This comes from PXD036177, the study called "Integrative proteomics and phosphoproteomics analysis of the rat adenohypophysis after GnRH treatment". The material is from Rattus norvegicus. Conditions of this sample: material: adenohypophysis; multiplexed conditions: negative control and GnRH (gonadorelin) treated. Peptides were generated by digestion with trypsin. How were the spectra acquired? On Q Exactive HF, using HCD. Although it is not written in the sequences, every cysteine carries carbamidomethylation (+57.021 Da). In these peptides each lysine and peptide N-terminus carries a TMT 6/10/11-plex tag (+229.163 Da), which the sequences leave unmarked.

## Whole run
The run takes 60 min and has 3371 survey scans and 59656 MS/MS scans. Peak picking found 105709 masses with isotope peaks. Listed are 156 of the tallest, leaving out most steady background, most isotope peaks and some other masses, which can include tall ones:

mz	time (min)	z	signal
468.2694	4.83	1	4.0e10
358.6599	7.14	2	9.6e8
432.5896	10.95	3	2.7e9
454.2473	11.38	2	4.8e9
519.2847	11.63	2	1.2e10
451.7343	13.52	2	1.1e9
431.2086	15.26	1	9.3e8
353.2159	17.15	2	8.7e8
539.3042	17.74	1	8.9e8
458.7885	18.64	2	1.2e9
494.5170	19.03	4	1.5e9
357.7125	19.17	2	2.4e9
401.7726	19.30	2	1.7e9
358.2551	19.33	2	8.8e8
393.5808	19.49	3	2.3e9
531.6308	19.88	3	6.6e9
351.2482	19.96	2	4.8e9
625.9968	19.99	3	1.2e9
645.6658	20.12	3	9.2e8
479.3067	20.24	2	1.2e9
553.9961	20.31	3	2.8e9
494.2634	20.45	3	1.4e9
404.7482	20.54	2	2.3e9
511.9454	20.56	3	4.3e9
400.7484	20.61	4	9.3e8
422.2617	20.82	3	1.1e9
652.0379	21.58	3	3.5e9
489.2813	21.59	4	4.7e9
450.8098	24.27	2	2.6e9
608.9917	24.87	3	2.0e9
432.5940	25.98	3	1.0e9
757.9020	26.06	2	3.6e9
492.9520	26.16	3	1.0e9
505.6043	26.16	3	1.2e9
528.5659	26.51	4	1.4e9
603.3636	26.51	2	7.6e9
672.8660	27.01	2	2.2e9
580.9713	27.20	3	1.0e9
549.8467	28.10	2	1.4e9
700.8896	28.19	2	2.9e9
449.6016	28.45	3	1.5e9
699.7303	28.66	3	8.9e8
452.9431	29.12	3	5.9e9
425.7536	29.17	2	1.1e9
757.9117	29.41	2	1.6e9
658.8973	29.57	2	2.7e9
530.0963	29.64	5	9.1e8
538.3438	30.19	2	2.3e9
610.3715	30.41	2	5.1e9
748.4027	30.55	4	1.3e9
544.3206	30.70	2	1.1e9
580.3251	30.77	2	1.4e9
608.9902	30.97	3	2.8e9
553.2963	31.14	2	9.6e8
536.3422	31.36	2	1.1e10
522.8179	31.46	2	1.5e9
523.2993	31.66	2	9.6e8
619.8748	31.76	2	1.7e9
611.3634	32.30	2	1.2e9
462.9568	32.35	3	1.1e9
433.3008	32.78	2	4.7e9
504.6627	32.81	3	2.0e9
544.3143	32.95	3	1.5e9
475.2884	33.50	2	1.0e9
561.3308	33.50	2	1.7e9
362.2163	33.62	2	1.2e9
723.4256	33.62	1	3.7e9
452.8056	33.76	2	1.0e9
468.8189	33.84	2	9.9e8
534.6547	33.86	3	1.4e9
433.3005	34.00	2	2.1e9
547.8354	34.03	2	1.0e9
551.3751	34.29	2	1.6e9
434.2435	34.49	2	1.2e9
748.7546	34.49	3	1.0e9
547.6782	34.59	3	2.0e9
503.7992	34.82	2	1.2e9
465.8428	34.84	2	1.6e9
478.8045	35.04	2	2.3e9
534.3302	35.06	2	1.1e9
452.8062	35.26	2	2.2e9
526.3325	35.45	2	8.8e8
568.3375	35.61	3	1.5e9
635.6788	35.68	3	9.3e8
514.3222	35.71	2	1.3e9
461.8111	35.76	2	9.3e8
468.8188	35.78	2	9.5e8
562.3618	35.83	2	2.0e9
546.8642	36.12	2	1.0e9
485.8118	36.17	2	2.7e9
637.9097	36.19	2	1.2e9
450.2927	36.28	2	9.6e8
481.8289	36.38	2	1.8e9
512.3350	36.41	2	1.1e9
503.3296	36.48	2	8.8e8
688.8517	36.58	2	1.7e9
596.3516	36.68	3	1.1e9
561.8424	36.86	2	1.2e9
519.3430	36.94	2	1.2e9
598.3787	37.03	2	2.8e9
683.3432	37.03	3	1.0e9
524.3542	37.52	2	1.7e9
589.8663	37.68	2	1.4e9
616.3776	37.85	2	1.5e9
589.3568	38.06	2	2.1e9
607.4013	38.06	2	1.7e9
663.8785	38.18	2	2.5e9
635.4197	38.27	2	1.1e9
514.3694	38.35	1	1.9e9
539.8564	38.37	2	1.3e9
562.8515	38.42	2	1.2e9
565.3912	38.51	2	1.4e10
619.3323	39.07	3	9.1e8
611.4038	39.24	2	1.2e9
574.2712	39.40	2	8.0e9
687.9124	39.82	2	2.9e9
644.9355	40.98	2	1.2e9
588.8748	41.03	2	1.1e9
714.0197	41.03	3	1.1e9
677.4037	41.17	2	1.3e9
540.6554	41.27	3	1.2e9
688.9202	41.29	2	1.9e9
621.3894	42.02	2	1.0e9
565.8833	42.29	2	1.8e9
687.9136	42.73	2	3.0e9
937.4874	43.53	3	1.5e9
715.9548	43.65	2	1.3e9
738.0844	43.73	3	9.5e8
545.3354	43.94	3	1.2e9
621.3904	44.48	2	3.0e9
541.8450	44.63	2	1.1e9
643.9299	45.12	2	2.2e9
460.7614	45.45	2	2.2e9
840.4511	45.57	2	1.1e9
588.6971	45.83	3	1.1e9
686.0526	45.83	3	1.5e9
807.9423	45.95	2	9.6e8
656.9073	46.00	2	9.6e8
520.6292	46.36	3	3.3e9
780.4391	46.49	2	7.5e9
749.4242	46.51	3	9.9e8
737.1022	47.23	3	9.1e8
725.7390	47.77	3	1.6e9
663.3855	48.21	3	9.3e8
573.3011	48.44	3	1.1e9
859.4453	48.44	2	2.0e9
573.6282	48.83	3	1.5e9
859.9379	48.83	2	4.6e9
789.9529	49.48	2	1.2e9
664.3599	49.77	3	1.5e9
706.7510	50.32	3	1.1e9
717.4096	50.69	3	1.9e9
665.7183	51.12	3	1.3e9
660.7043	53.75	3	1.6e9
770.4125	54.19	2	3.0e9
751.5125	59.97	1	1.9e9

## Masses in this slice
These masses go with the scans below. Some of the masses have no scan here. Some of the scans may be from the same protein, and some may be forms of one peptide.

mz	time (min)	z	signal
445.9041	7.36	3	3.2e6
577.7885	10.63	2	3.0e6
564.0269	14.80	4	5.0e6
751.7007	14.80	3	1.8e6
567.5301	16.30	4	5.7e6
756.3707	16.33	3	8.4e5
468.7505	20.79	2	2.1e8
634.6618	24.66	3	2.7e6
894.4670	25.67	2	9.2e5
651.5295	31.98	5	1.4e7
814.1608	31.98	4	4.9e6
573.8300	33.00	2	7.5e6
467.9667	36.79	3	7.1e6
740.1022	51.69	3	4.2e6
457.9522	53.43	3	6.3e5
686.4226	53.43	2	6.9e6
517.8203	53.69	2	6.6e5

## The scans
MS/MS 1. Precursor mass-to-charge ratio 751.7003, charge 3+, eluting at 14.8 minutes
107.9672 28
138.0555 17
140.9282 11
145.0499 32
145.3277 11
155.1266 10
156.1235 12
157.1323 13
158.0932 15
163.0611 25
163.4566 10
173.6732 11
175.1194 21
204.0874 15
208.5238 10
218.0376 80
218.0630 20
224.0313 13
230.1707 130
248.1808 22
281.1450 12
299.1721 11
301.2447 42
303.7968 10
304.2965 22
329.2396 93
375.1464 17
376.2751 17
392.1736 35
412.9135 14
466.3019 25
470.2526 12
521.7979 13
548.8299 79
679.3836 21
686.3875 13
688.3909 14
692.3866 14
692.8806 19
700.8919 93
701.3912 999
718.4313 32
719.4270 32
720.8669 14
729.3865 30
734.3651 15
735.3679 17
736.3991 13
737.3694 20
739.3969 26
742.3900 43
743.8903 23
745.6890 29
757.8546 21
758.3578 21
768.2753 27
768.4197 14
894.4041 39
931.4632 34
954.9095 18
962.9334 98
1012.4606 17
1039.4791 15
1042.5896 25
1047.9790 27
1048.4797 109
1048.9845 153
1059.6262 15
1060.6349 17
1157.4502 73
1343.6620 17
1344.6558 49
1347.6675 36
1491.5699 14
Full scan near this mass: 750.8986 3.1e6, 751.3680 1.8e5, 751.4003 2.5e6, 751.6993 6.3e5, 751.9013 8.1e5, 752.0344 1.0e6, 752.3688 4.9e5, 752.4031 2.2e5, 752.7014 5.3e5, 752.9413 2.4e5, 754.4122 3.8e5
Assignment: VHSGEKPYECSECGR
How sure: 0.99
Lower-ranked matches: none in contention
From: ZFP92 zinc finger protein (Zfp92, A0ABK0LCL6)
Ion assignments:
y1-17: 158.0932
y1: 175.1194
tag ion: 230.1707
a1: 301.2447
b1: 329.2396
y3-17: 375.1464
y3: 392.1736
b2: 466.3019
b6^2+: 548.8299
b5: 739.3969
precursor-18^3+: 745.6890
y10^2+: 757.8546
y10^2+ M+1: 758.3578
y6: 768.2753
y13^2+: 894.4041
b12^2+: 931.4632
y14^2+: 962.9334
y9: 1157.4502

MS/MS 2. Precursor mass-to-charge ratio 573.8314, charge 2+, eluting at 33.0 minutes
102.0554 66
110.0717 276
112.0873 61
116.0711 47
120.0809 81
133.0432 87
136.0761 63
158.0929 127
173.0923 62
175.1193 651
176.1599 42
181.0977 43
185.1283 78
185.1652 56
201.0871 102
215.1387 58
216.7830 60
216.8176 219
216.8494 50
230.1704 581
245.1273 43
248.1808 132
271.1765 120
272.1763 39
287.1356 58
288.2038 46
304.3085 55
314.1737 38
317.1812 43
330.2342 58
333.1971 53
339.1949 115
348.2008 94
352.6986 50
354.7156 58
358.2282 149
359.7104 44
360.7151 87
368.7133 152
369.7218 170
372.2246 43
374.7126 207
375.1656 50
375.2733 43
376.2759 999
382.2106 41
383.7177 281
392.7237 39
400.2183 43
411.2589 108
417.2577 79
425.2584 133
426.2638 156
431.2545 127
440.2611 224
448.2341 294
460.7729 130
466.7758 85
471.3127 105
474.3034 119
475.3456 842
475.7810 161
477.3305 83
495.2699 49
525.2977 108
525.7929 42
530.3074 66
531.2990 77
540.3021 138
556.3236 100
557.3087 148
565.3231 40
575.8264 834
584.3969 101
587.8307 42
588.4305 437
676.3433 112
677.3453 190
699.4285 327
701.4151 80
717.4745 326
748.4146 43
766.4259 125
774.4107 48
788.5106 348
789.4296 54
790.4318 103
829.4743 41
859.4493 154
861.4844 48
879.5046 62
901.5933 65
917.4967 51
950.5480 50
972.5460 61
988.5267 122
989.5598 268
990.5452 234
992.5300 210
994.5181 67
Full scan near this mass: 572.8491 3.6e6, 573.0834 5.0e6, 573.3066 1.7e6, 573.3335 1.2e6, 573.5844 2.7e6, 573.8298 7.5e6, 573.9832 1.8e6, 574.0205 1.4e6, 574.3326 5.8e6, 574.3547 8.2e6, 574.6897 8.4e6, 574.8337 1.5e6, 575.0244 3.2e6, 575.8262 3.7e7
Assignment: QLIDCIR
How sure: 0.99
Lower-ranked matches: none in contention
From: E3 ubiquitin-protein ligase (Hectd1, D3ZLS5)
Ion assignments:
imm(R-17): 112.0873
imm(C(cam)): 133.0432
y1-17: 158.0929
y1: 175.1193
tag ion: 230.1704
y2-17: 271.1765
y2: 288.2038
a1: 330.2342
b1: 358.2282
y3: 448.2341
b2: 471.3127
precursor-17^2+: 565.3231
b3: 584.3969
y5: 676.3433
b4: 699.4285
y6: 789.4296
b5: 859.4493
b6: 972.5460

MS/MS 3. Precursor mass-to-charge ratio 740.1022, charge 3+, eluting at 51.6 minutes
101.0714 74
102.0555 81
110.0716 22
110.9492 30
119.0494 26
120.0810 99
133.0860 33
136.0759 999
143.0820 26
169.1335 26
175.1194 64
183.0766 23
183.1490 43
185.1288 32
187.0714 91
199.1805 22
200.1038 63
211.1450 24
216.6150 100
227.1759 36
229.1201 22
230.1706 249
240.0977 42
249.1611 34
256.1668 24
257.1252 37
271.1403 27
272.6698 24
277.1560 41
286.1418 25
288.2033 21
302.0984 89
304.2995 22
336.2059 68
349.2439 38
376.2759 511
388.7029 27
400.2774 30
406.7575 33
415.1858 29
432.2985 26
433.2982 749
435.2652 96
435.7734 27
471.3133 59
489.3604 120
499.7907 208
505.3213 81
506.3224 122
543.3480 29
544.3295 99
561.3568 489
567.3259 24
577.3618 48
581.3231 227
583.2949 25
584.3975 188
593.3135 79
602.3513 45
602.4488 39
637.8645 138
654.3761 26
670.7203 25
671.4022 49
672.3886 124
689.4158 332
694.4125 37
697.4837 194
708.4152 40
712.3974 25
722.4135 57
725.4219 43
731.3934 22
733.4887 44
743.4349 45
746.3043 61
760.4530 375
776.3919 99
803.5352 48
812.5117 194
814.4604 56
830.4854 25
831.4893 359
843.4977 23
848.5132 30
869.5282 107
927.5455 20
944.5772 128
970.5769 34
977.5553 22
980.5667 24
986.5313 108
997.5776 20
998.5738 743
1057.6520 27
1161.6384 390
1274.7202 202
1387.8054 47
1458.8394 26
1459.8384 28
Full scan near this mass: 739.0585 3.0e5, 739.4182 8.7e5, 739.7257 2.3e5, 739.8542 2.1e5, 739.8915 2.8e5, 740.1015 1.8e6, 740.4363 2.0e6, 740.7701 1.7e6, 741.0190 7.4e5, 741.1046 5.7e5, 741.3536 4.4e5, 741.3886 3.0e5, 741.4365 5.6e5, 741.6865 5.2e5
Assignment: GLALLN[+0.9840]GEYLLAAQQGK
How sure: 0.99
Lower-ranked matches: none in contention
From: WD repeat-containing protein 18 (Wdr18, Q499N3)
Ion assignments:
imm(Q): 101.0714
imm(E): 102.0555
imm(Y): 136.0759
int AA: 143.0820
int LA: 185.1288
int GE: 187.0714
int LL-28: 199.1805
int AQ: 200.1038
int LL: 227.1759
int LN[+0.9840]: 229.1201
tag ion: 230.1706
int YL-28: 249.1611
int LAA: 256.1668
int QQ: 257.1252
int AAQ: 271.1403
y3-17^2+: 272.6698
int YL: 277.1560
int LN[+0.9840]G: 286.1418
int N[+0.9840]GE: 302.0984
y1: 376.2759
b2: 400.2774
int LN[+0.9840]GE: 415.1858
y2: 433.2982
b3: 471.3133
y3-18: 543.3480
y3-17: 544.3295
y3: 561.3568
b4: 584.3975
y9-17^2+: 602.3513
y4-18: 671.4022
y4-17: 672.3886
y4: 689.4158
b5: 697.4837
y5: 760.4530
b6: 812.5117
y6-17: 814.4604
y6: 831.4893
b7: 869.5282
y7-17: 927.5455
y7: 944.5772
a8: 970.5769
b8-18: 980.5667
b8: 998.5738
y8: 1057.6520
b9: 1161.6384
b10: 1274.7202
b11: 1387.8054
b12: 1458.8394
b12 M+1: 1459.8384

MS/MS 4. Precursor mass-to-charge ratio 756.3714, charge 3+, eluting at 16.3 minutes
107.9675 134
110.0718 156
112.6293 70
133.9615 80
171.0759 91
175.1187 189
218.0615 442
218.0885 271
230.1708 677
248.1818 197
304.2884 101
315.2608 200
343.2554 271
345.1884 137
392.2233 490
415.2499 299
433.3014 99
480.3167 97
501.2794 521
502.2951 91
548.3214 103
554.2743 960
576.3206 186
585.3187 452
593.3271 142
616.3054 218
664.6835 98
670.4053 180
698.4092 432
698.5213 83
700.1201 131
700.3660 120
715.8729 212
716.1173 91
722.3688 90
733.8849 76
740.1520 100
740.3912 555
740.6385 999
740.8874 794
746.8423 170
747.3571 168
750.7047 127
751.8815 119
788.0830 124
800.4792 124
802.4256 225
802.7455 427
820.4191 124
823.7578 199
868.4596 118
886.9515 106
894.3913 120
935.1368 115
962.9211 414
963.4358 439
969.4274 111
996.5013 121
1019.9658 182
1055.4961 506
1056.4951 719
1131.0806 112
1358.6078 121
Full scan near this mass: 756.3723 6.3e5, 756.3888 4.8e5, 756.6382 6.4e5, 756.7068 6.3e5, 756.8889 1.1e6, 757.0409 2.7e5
Assignment: IHSGERPYECSECGK
How sure: 0.90
Lower-ranked matches: none in contention
From: ZFP92 zinc finger protein (Zfp92, A0ABK0LCL6)
Ion assignments:
imm(H): 110.0718
tag ion: 230.1708
a1: 315.2608
b1: 343.2554
y2: 433.3014
b2: 480.3167
b8-18^2+: 576.3206
b8^2+: 585.3187
y3: 593.3271
y4: 722.3688
precursor-17^3+: 750.7047
y13^2+: 894.3913
y14^2+: 962.9211
y6: 969.4274
y9: 1358.6078

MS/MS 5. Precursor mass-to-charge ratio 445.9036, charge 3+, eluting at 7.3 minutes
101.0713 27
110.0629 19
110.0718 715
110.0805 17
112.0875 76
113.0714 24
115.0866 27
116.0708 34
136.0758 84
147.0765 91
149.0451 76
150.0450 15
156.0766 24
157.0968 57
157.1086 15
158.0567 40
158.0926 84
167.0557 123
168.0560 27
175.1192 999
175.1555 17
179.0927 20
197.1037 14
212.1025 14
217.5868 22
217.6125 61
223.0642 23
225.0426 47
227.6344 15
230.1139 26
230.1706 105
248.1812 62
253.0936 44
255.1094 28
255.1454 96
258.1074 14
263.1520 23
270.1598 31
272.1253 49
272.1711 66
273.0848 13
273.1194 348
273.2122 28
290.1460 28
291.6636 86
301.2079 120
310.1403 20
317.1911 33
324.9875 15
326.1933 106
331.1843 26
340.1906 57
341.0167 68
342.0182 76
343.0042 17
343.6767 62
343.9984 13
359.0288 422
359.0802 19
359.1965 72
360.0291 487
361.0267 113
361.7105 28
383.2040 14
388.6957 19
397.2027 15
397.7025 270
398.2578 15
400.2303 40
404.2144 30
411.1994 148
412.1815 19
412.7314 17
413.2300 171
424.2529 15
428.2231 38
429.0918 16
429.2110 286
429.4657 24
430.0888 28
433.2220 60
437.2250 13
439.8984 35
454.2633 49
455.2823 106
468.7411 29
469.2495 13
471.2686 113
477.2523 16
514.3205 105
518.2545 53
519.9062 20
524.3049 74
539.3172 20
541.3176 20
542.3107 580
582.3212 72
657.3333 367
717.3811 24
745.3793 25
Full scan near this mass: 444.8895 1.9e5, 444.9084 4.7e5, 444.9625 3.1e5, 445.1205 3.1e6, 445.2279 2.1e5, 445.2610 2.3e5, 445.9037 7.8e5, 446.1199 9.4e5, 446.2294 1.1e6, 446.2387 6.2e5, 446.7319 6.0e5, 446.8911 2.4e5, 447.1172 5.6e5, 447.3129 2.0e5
Assignment: APGSHDAAQPR
How sure: 0.99
Lower-ranked matches: none in contention
From: RALBP1 associated Eps domain containing 1 (Reps1, A0ABK0LDV5)
Ion assignments:
imm(Q): 101.0713
imm(H): 110.0718
imm(R-17): 112.0875
y1-18: 157.1086
y1-17: 158.0926
y1: 175.1192
tag ion: 230.1706
int HD: 253.0936
y2-17: 255.1454
int DAA: 258.1074
y2: 272.1711
a1: 273.2122
b1: 301.2079
b5-18^2+: 331.1843
b5^2+: 340.1906
y3-17: 383.2040
b6-18^2+: 388.6957
b6^2+: 397.7025
b2: 398.2578
y3: 400.2303
b7^2+: 433.2220
precursor-18^3+: 439.8984
b3: 455.2823
b8^2+: 468.7411
y4: 471.2686
a4: 514.3205
y10^2+: 518.2545
b4-18: 524.3049
b4: 542.3107
y6: 657.3333

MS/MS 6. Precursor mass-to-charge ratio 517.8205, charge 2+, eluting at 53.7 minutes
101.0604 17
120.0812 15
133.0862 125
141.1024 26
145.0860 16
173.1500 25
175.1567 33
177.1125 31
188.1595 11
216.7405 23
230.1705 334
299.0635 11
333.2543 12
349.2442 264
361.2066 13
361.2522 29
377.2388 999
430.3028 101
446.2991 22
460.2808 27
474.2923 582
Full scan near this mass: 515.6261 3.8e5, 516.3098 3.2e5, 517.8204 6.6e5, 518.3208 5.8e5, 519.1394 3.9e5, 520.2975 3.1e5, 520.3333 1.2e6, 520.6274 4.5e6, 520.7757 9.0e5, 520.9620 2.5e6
Assignment: not identified

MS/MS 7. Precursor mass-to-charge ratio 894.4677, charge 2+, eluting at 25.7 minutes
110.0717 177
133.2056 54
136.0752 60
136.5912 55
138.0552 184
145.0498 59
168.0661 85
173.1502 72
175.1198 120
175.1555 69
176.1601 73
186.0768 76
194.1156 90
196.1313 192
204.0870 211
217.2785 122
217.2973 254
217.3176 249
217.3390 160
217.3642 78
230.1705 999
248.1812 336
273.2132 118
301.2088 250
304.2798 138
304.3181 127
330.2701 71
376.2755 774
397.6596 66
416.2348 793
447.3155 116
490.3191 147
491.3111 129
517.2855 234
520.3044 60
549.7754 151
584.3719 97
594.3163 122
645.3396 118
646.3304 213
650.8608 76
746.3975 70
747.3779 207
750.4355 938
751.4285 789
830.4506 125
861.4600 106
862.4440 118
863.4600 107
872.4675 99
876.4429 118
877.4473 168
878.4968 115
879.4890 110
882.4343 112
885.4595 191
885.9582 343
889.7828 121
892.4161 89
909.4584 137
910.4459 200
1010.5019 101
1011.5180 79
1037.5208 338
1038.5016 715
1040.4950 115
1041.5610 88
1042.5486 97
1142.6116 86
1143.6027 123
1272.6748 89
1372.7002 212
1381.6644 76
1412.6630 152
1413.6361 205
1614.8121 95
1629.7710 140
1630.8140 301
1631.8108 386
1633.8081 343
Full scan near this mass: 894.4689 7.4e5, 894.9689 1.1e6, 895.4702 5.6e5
Assignment: ADTQ[+0.9840]TYQPYNK
How sure: 0.95
Lower-ranked matches: none in contention
From: Enhancer of rudimentary homolog (Erh, A0A8I6GLN9)
Ion assignments:
imm(Y): 136.0752
tag ion: 230.1705
a1: 273.2132
b1: 301.2088
y1: 376.2755
b2: 416.2348
y2: 490.3191
b3: 517.2855
b4: 646.3304
b5: 747.3779
y4: 750.4355
y5-17: 861.4600
y5: 878.4968
precursor-18^2+: 885.4595
precursor-17^2+: 885.9582
b6-18: 892.4161
b6: 910.4459
a7: 1010.5019
b7: 1038.5016
y6: 1041.5610
y7: 1142.6116
y9: 1372.7002
b10: 1412.6630

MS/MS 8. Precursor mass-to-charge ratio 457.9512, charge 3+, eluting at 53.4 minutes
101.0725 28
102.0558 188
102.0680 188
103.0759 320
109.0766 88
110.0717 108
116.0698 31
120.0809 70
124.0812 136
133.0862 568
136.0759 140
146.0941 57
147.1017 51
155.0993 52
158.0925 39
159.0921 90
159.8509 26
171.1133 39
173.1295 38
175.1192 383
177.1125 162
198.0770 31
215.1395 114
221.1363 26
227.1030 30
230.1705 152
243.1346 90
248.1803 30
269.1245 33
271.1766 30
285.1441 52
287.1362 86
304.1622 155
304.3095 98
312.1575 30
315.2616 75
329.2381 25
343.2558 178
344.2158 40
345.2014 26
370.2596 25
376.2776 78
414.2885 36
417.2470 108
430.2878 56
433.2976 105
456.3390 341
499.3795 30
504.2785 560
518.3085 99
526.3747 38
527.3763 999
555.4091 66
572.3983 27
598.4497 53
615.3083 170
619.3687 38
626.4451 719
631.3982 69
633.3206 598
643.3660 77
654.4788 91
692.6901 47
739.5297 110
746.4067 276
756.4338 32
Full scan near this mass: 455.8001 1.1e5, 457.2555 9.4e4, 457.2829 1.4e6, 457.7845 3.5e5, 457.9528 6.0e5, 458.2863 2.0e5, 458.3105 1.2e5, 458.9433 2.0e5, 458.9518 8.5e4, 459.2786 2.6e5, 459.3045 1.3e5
Assignment: LIAVLESIER
How sure: 0.99
Lower-ranked matches: none in contention
From: E3 ubiquitin-protein ligase (Hectd1, D3ZLS5)
Ion assignments:
imm(E): 102.0558
y1-17: 158.0925
int AV: 171.1133
y1: 175.1192
int LE-28: 215.1395
tag ion: 230.1705
int LE: 243.1346
y2-17: 287.1362
y2: 304.1622
a1: 315.2616
b1: 343.2558
y3: 417.2470
b2: 456.3390
a3: 499.3795
y4: 504.2785
b3: 527.3763
a4: 598.4497
y5-18: 615.3083
b4: 626.4451
y5: 633.3206
b5: 739.5297
y6: 746.4067

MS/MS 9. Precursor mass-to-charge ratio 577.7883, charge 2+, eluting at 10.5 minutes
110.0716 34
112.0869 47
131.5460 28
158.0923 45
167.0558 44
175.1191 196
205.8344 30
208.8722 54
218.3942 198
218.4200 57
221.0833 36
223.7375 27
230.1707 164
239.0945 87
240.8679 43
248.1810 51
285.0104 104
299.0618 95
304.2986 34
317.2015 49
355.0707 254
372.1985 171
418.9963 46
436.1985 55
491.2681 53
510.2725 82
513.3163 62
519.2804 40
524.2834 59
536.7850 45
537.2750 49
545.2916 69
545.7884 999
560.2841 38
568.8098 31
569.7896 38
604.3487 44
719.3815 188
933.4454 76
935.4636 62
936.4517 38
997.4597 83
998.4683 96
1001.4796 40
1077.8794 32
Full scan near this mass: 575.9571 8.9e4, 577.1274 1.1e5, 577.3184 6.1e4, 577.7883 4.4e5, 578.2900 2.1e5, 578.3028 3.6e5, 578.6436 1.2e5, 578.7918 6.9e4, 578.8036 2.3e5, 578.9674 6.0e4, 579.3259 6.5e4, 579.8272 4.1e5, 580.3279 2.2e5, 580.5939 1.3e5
Assignment: SSSLDM[+15.9949]NR
How sure: 0.99
Lower-ranked matches: none in contention
From: RALBP1 associated Eps domain containing 1 (Reps1, A0ABK0LDV5)
Ion assignments:
imm(R-17): 112.0869
y1-17: 158.0923
y1: 175.1191
tag ion: 230.1707
b1: 317.2015
y3-64: 372.1985
y3: 436.1985
b3: 491.2681
precursor-64^2+: 545.7884
b4: 604.3487
b5: 719.3815

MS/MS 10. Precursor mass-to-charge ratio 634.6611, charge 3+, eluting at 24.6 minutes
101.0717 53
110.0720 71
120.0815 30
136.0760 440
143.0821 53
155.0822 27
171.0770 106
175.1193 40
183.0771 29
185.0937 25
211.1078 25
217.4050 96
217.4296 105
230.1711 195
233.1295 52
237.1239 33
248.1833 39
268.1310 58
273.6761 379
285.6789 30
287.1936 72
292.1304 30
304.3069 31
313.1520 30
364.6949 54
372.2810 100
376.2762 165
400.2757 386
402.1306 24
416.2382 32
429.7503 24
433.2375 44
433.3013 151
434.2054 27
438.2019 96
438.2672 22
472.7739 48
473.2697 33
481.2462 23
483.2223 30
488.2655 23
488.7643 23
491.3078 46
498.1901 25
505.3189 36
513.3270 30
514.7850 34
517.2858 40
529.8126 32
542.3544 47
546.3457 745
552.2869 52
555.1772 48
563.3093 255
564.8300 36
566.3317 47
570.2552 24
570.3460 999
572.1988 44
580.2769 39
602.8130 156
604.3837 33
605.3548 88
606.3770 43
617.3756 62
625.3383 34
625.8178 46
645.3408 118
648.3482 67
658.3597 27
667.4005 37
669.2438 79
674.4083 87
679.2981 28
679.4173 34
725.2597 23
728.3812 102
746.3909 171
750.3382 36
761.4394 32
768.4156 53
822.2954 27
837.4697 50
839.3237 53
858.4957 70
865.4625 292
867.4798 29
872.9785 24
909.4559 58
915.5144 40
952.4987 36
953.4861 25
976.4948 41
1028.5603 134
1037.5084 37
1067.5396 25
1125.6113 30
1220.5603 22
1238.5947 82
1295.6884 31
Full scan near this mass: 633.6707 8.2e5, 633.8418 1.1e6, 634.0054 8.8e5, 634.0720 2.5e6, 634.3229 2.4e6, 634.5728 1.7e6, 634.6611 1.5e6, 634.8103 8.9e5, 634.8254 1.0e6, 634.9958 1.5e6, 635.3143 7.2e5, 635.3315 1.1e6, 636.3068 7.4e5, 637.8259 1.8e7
Assignment: ADTQTYQPYNKD
How sure: 0.99
Lower-ranked matches: none in contention
From: Enhancer of rudimentary homolog (Erh, A0A8I6GLN9)
Ion assignments:
imm(Q): 101.0717
imm(Y): 136.0760
tag ion: 230.1711
b2: 416.2382
y5^2+: 433.2375
y6-18^2+: 488.2655
y6-18^2+ M+1: 488.7643
y2: 491.3078
b3: 517.2858
y3: 605.3548
b4: 645.3408
b5-18: 728.3812
b5: 746.3909
y4: 768.4156
y5: 865.4625
b6: 909.4559
y6-17: 976.4948
b7: 1037.5084

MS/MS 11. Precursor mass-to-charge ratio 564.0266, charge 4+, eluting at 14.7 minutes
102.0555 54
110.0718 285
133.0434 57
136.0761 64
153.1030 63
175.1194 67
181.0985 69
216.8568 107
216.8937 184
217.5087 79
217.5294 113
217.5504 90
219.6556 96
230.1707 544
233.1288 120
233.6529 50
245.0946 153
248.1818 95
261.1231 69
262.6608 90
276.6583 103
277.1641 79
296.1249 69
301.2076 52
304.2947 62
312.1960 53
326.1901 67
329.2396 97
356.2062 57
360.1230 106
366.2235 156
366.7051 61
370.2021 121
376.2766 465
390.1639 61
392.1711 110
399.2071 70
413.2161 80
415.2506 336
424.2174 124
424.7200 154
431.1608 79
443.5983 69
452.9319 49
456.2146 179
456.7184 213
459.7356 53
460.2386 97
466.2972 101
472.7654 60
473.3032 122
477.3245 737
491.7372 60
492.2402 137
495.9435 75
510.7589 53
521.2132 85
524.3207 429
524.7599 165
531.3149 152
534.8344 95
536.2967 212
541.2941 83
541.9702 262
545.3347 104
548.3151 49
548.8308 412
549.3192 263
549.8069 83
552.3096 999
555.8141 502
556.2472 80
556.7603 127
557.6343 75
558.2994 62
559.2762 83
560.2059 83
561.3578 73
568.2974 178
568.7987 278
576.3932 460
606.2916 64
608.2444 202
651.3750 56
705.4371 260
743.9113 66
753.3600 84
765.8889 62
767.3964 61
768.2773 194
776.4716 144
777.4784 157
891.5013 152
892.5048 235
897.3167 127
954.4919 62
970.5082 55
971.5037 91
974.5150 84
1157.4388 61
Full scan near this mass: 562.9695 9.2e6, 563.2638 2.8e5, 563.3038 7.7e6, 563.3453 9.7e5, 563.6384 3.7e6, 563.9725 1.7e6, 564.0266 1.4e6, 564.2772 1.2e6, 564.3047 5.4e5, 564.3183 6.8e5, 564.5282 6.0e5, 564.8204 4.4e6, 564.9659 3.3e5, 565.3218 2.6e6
The same neutral mass as scan 1, at another charge and at about the same time. The peaks in common include scan 1's b1, b2, b6^2+, y1, y3, y6 and y9.
Assignment: VHSGEKPYECSECGR
How sure: 0.99
Lower-ranked matches: none in contention
From: ZFP92 zinc finger protein (Zfp92, A0ABK0LCL6)
Ion assignments:
imm(E): 102.0555
imm(H): 110.0718
imm(C(cam)): 133.0434
imm(Y): 136.0761
y1: 175.1194
tag ion: 230.1707
b2^2+: 233.6529
b1: 329.2396
b6^3+: 366.2235
b5^2+: 370.2021
y3: 392.1711
b8^3+: 452.9319
b2: 466.2972
b9^3+: 495.9435
y4: 521.2132
b6^2+: 548.8308
y5: 608.2444
y6: 768.2773
y7: 897.3167
y9: 1157.4388

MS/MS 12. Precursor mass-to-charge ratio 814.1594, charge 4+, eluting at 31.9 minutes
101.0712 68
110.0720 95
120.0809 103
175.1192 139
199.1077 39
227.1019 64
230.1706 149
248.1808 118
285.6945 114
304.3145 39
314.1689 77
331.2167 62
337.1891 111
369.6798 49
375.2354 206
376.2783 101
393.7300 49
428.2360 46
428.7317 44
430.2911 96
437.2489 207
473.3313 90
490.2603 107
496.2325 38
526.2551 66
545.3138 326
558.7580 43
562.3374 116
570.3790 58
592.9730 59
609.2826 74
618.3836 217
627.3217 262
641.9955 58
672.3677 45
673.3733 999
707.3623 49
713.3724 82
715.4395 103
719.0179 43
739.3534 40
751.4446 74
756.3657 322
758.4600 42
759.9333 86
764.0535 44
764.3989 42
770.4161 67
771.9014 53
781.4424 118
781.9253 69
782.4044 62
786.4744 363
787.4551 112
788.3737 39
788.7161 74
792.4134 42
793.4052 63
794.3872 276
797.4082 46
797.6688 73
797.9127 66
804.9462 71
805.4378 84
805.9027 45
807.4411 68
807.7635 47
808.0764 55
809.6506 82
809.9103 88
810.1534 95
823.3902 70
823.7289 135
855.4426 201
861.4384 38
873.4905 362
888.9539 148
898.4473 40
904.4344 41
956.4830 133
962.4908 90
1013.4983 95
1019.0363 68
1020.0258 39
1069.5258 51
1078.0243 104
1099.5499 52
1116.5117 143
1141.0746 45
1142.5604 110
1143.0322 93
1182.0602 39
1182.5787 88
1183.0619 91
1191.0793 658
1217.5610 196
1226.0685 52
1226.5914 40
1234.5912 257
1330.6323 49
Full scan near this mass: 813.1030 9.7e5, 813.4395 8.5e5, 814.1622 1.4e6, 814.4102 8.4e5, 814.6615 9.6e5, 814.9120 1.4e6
Assignment: TVDQISPEEGTRPHFITCTVEHDSIR
How sure: 0.99
Lower-ranked matches: none in contention
From: Selenocysteine lyase (Scly, Q68FT9)
Ion assignments:
imm(Q): 101.0712
imm(H): 110.0720
imm(F): 120.0809
y1: 175.1192
int PE-28: 199.1077
int PE: 227.1019
tag ion: 230.1706
y5^2+: 314.1689
b1: 331.2167
y6-18^2+: 369.6798
y3: 375.2354
b2: 430.2911
y4: 490.2603
b3: 545.3138
y9^2+: 558.7580
b14^3+: 592.9730
y10^2+: 609.2826
y5: 627.3217
b15^3+: 641.9955
b4: 673.3733
b17^3+: 713.3724
y18^3+: 719.0179
y12^2+: 739.3534
y6: 756.3657
b12^2+: 771.9014
y20^3+: 794.3872
precursor-18^4+: 809.6506
precursor-17^4+: 809.9103
y21^3+: 823.3902
y21^3+ M+1: 823.7289
y7: 855.4426
b6: 873.4905
b14^2+: 888.9539
y8: 956.4830
b15^2+: 962.4908
y17^2+: 1013.4983
b16^2+: 1019.0363
y18-17^2+: 1069.5258
y18^2+: 1078.0243
y9: 1116.5117
b18-17^2+: 1141.0746
y19^2+: 1142.5604
y20-18^2+: 1182.0602
y20^2+: 1191.0793
y10: 1217.5610
y21-17^2+: 1226.0685
y21^2+: 1234.5912
y11: 1330.6323

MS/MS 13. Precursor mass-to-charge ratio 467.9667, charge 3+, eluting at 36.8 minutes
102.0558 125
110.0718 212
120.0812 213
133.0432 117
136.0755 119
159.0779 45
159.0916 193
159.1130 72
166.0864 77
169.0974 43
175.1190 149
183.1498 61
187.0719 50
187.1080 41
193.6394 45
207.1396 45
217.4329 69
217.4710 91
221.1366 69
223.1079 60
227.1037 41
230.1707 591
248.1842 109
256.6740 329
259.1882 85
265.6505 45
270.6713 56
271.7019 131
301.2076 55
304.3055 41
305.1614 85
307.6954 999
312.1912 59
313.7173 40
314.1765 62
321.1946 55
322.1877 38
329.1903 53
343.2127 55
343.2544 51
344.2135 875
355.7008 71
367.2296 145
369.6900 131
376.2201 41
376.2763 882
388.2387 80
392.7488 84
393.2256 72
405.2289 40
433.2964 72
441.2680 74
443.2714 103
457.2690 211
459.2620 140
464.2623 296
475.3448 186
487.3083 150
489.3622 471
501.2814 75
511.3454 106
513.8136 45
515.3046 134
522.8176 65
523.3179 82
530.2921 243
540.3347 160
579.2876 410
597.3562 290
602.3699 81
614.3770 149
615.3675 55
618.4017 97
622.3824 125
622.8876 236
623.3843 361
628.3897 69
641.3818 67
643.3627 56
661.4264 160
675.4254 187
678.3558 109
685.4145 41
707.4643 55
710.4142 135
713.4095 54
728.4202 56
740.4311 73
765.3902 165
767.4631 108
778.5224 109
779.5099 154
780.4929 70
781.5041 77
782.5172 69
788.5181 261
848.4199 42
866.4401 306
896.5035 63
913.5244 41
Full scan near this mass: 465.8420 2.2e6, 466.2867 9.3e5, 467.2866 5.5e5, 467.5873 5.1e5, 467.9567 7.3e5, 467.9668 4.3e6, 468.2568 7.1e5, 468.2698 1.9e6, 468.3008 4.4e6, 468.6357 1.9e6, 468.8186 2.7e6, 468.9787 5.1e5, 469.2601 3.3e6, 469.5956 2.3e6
Assignment: RLDLGELK
How sure: 0.99
Lower-ranked matches: none in contention
From: Leucine-rich repeat-containing protein 4B (Lrrc4b, P0CC10) (or a close relative)
Ion assignments:
imm(E): 102.0558
b1^2+: 193.6394
tag ion: 230.1707
b3^2+: 307.6954
y1: 376.2763
b5^2+: 392.7488
y6-18^2+: 443.2714
b6^2+: 457.2690
y2: 489.3622
b7^2+: 513.8136
b3-17: 597.3562
b3: 614.3770
y3: 618.4017
y4: 675.4254
b5-17: 767.4631
y5: 788.5181
b6-17: 896.5035
b6: 913.5244

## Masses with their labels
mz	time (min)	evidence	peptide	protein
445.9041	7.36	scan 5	APGSHDAAQPR	Reps1
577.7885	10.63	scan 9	SSSLDM[+15.9949]NR	Reps1
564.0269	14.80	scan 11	VHSGEKPYECSECGR	Zfp92
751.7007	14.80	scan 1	VHSGEKPYECSECGR	Zfp92
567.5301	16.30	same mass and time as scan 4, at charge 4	IHSGERPYECSECGK	Zfp92
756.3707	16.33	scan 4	IHSGERPYECSECGK	Zfp92
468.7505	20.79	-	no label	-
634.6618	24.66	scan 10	ADTQTYQPYNKD	Erh
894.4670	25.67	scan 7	ADTQ[+0.9840]TYQPYNK	Erh
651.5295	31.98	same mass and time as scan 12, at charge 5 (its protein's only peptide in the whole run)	TVDQISPEEGTRPHFITCTVEHDSIR	Scly (rests on one peptide)
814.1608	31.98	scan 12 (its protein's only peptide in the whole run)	TVDQISPEEGTRPHFITCTVEHDSIR	Scly (rests on one peptide)
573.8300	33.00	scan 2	QLIDCIR	Hectd1
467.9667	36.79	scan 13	RLDLGELK	Lrrc4b (or a close relative)
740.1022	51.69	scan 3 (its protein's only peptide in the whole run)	GLALLN[+0.9840]GEYLLAAQQGK	Wdr18 (rests on one peptide)
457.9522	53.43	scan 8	LIAVLESIER	Hectd1
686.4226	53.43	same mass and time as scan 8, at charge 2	LIAVLESIER	Hectd1
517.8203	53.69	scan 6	no label	-

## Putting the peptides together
- Scans 1, 4 and 11: 2 peptides of ZFP92 zinc finger protein (Zfp92, A0ABK0LCL6). These scans cover residues 249-263 and 333-347 of its 491 residues.
- Scans 2 and 8: 2 peptides of E3 ubiquitin-protein ligase (Hectd1, D3ZLS5). These scans cover residues 365-371 and 968-977 of its 2610 residues.
- Scans 5 and 9: 2 peptides of RALBP1 associated Eps domain containing 1 (Reps1, A0ABK0LDV5). These scans cover residues 142-152 and 560-567 of its 796 residues.
- Scans 7 and 10: 2 peptides of Enhancer of rudimentary homolog (Erh, A0A8I6GLN9). These scans cover residues 93-104 of its 123 residues.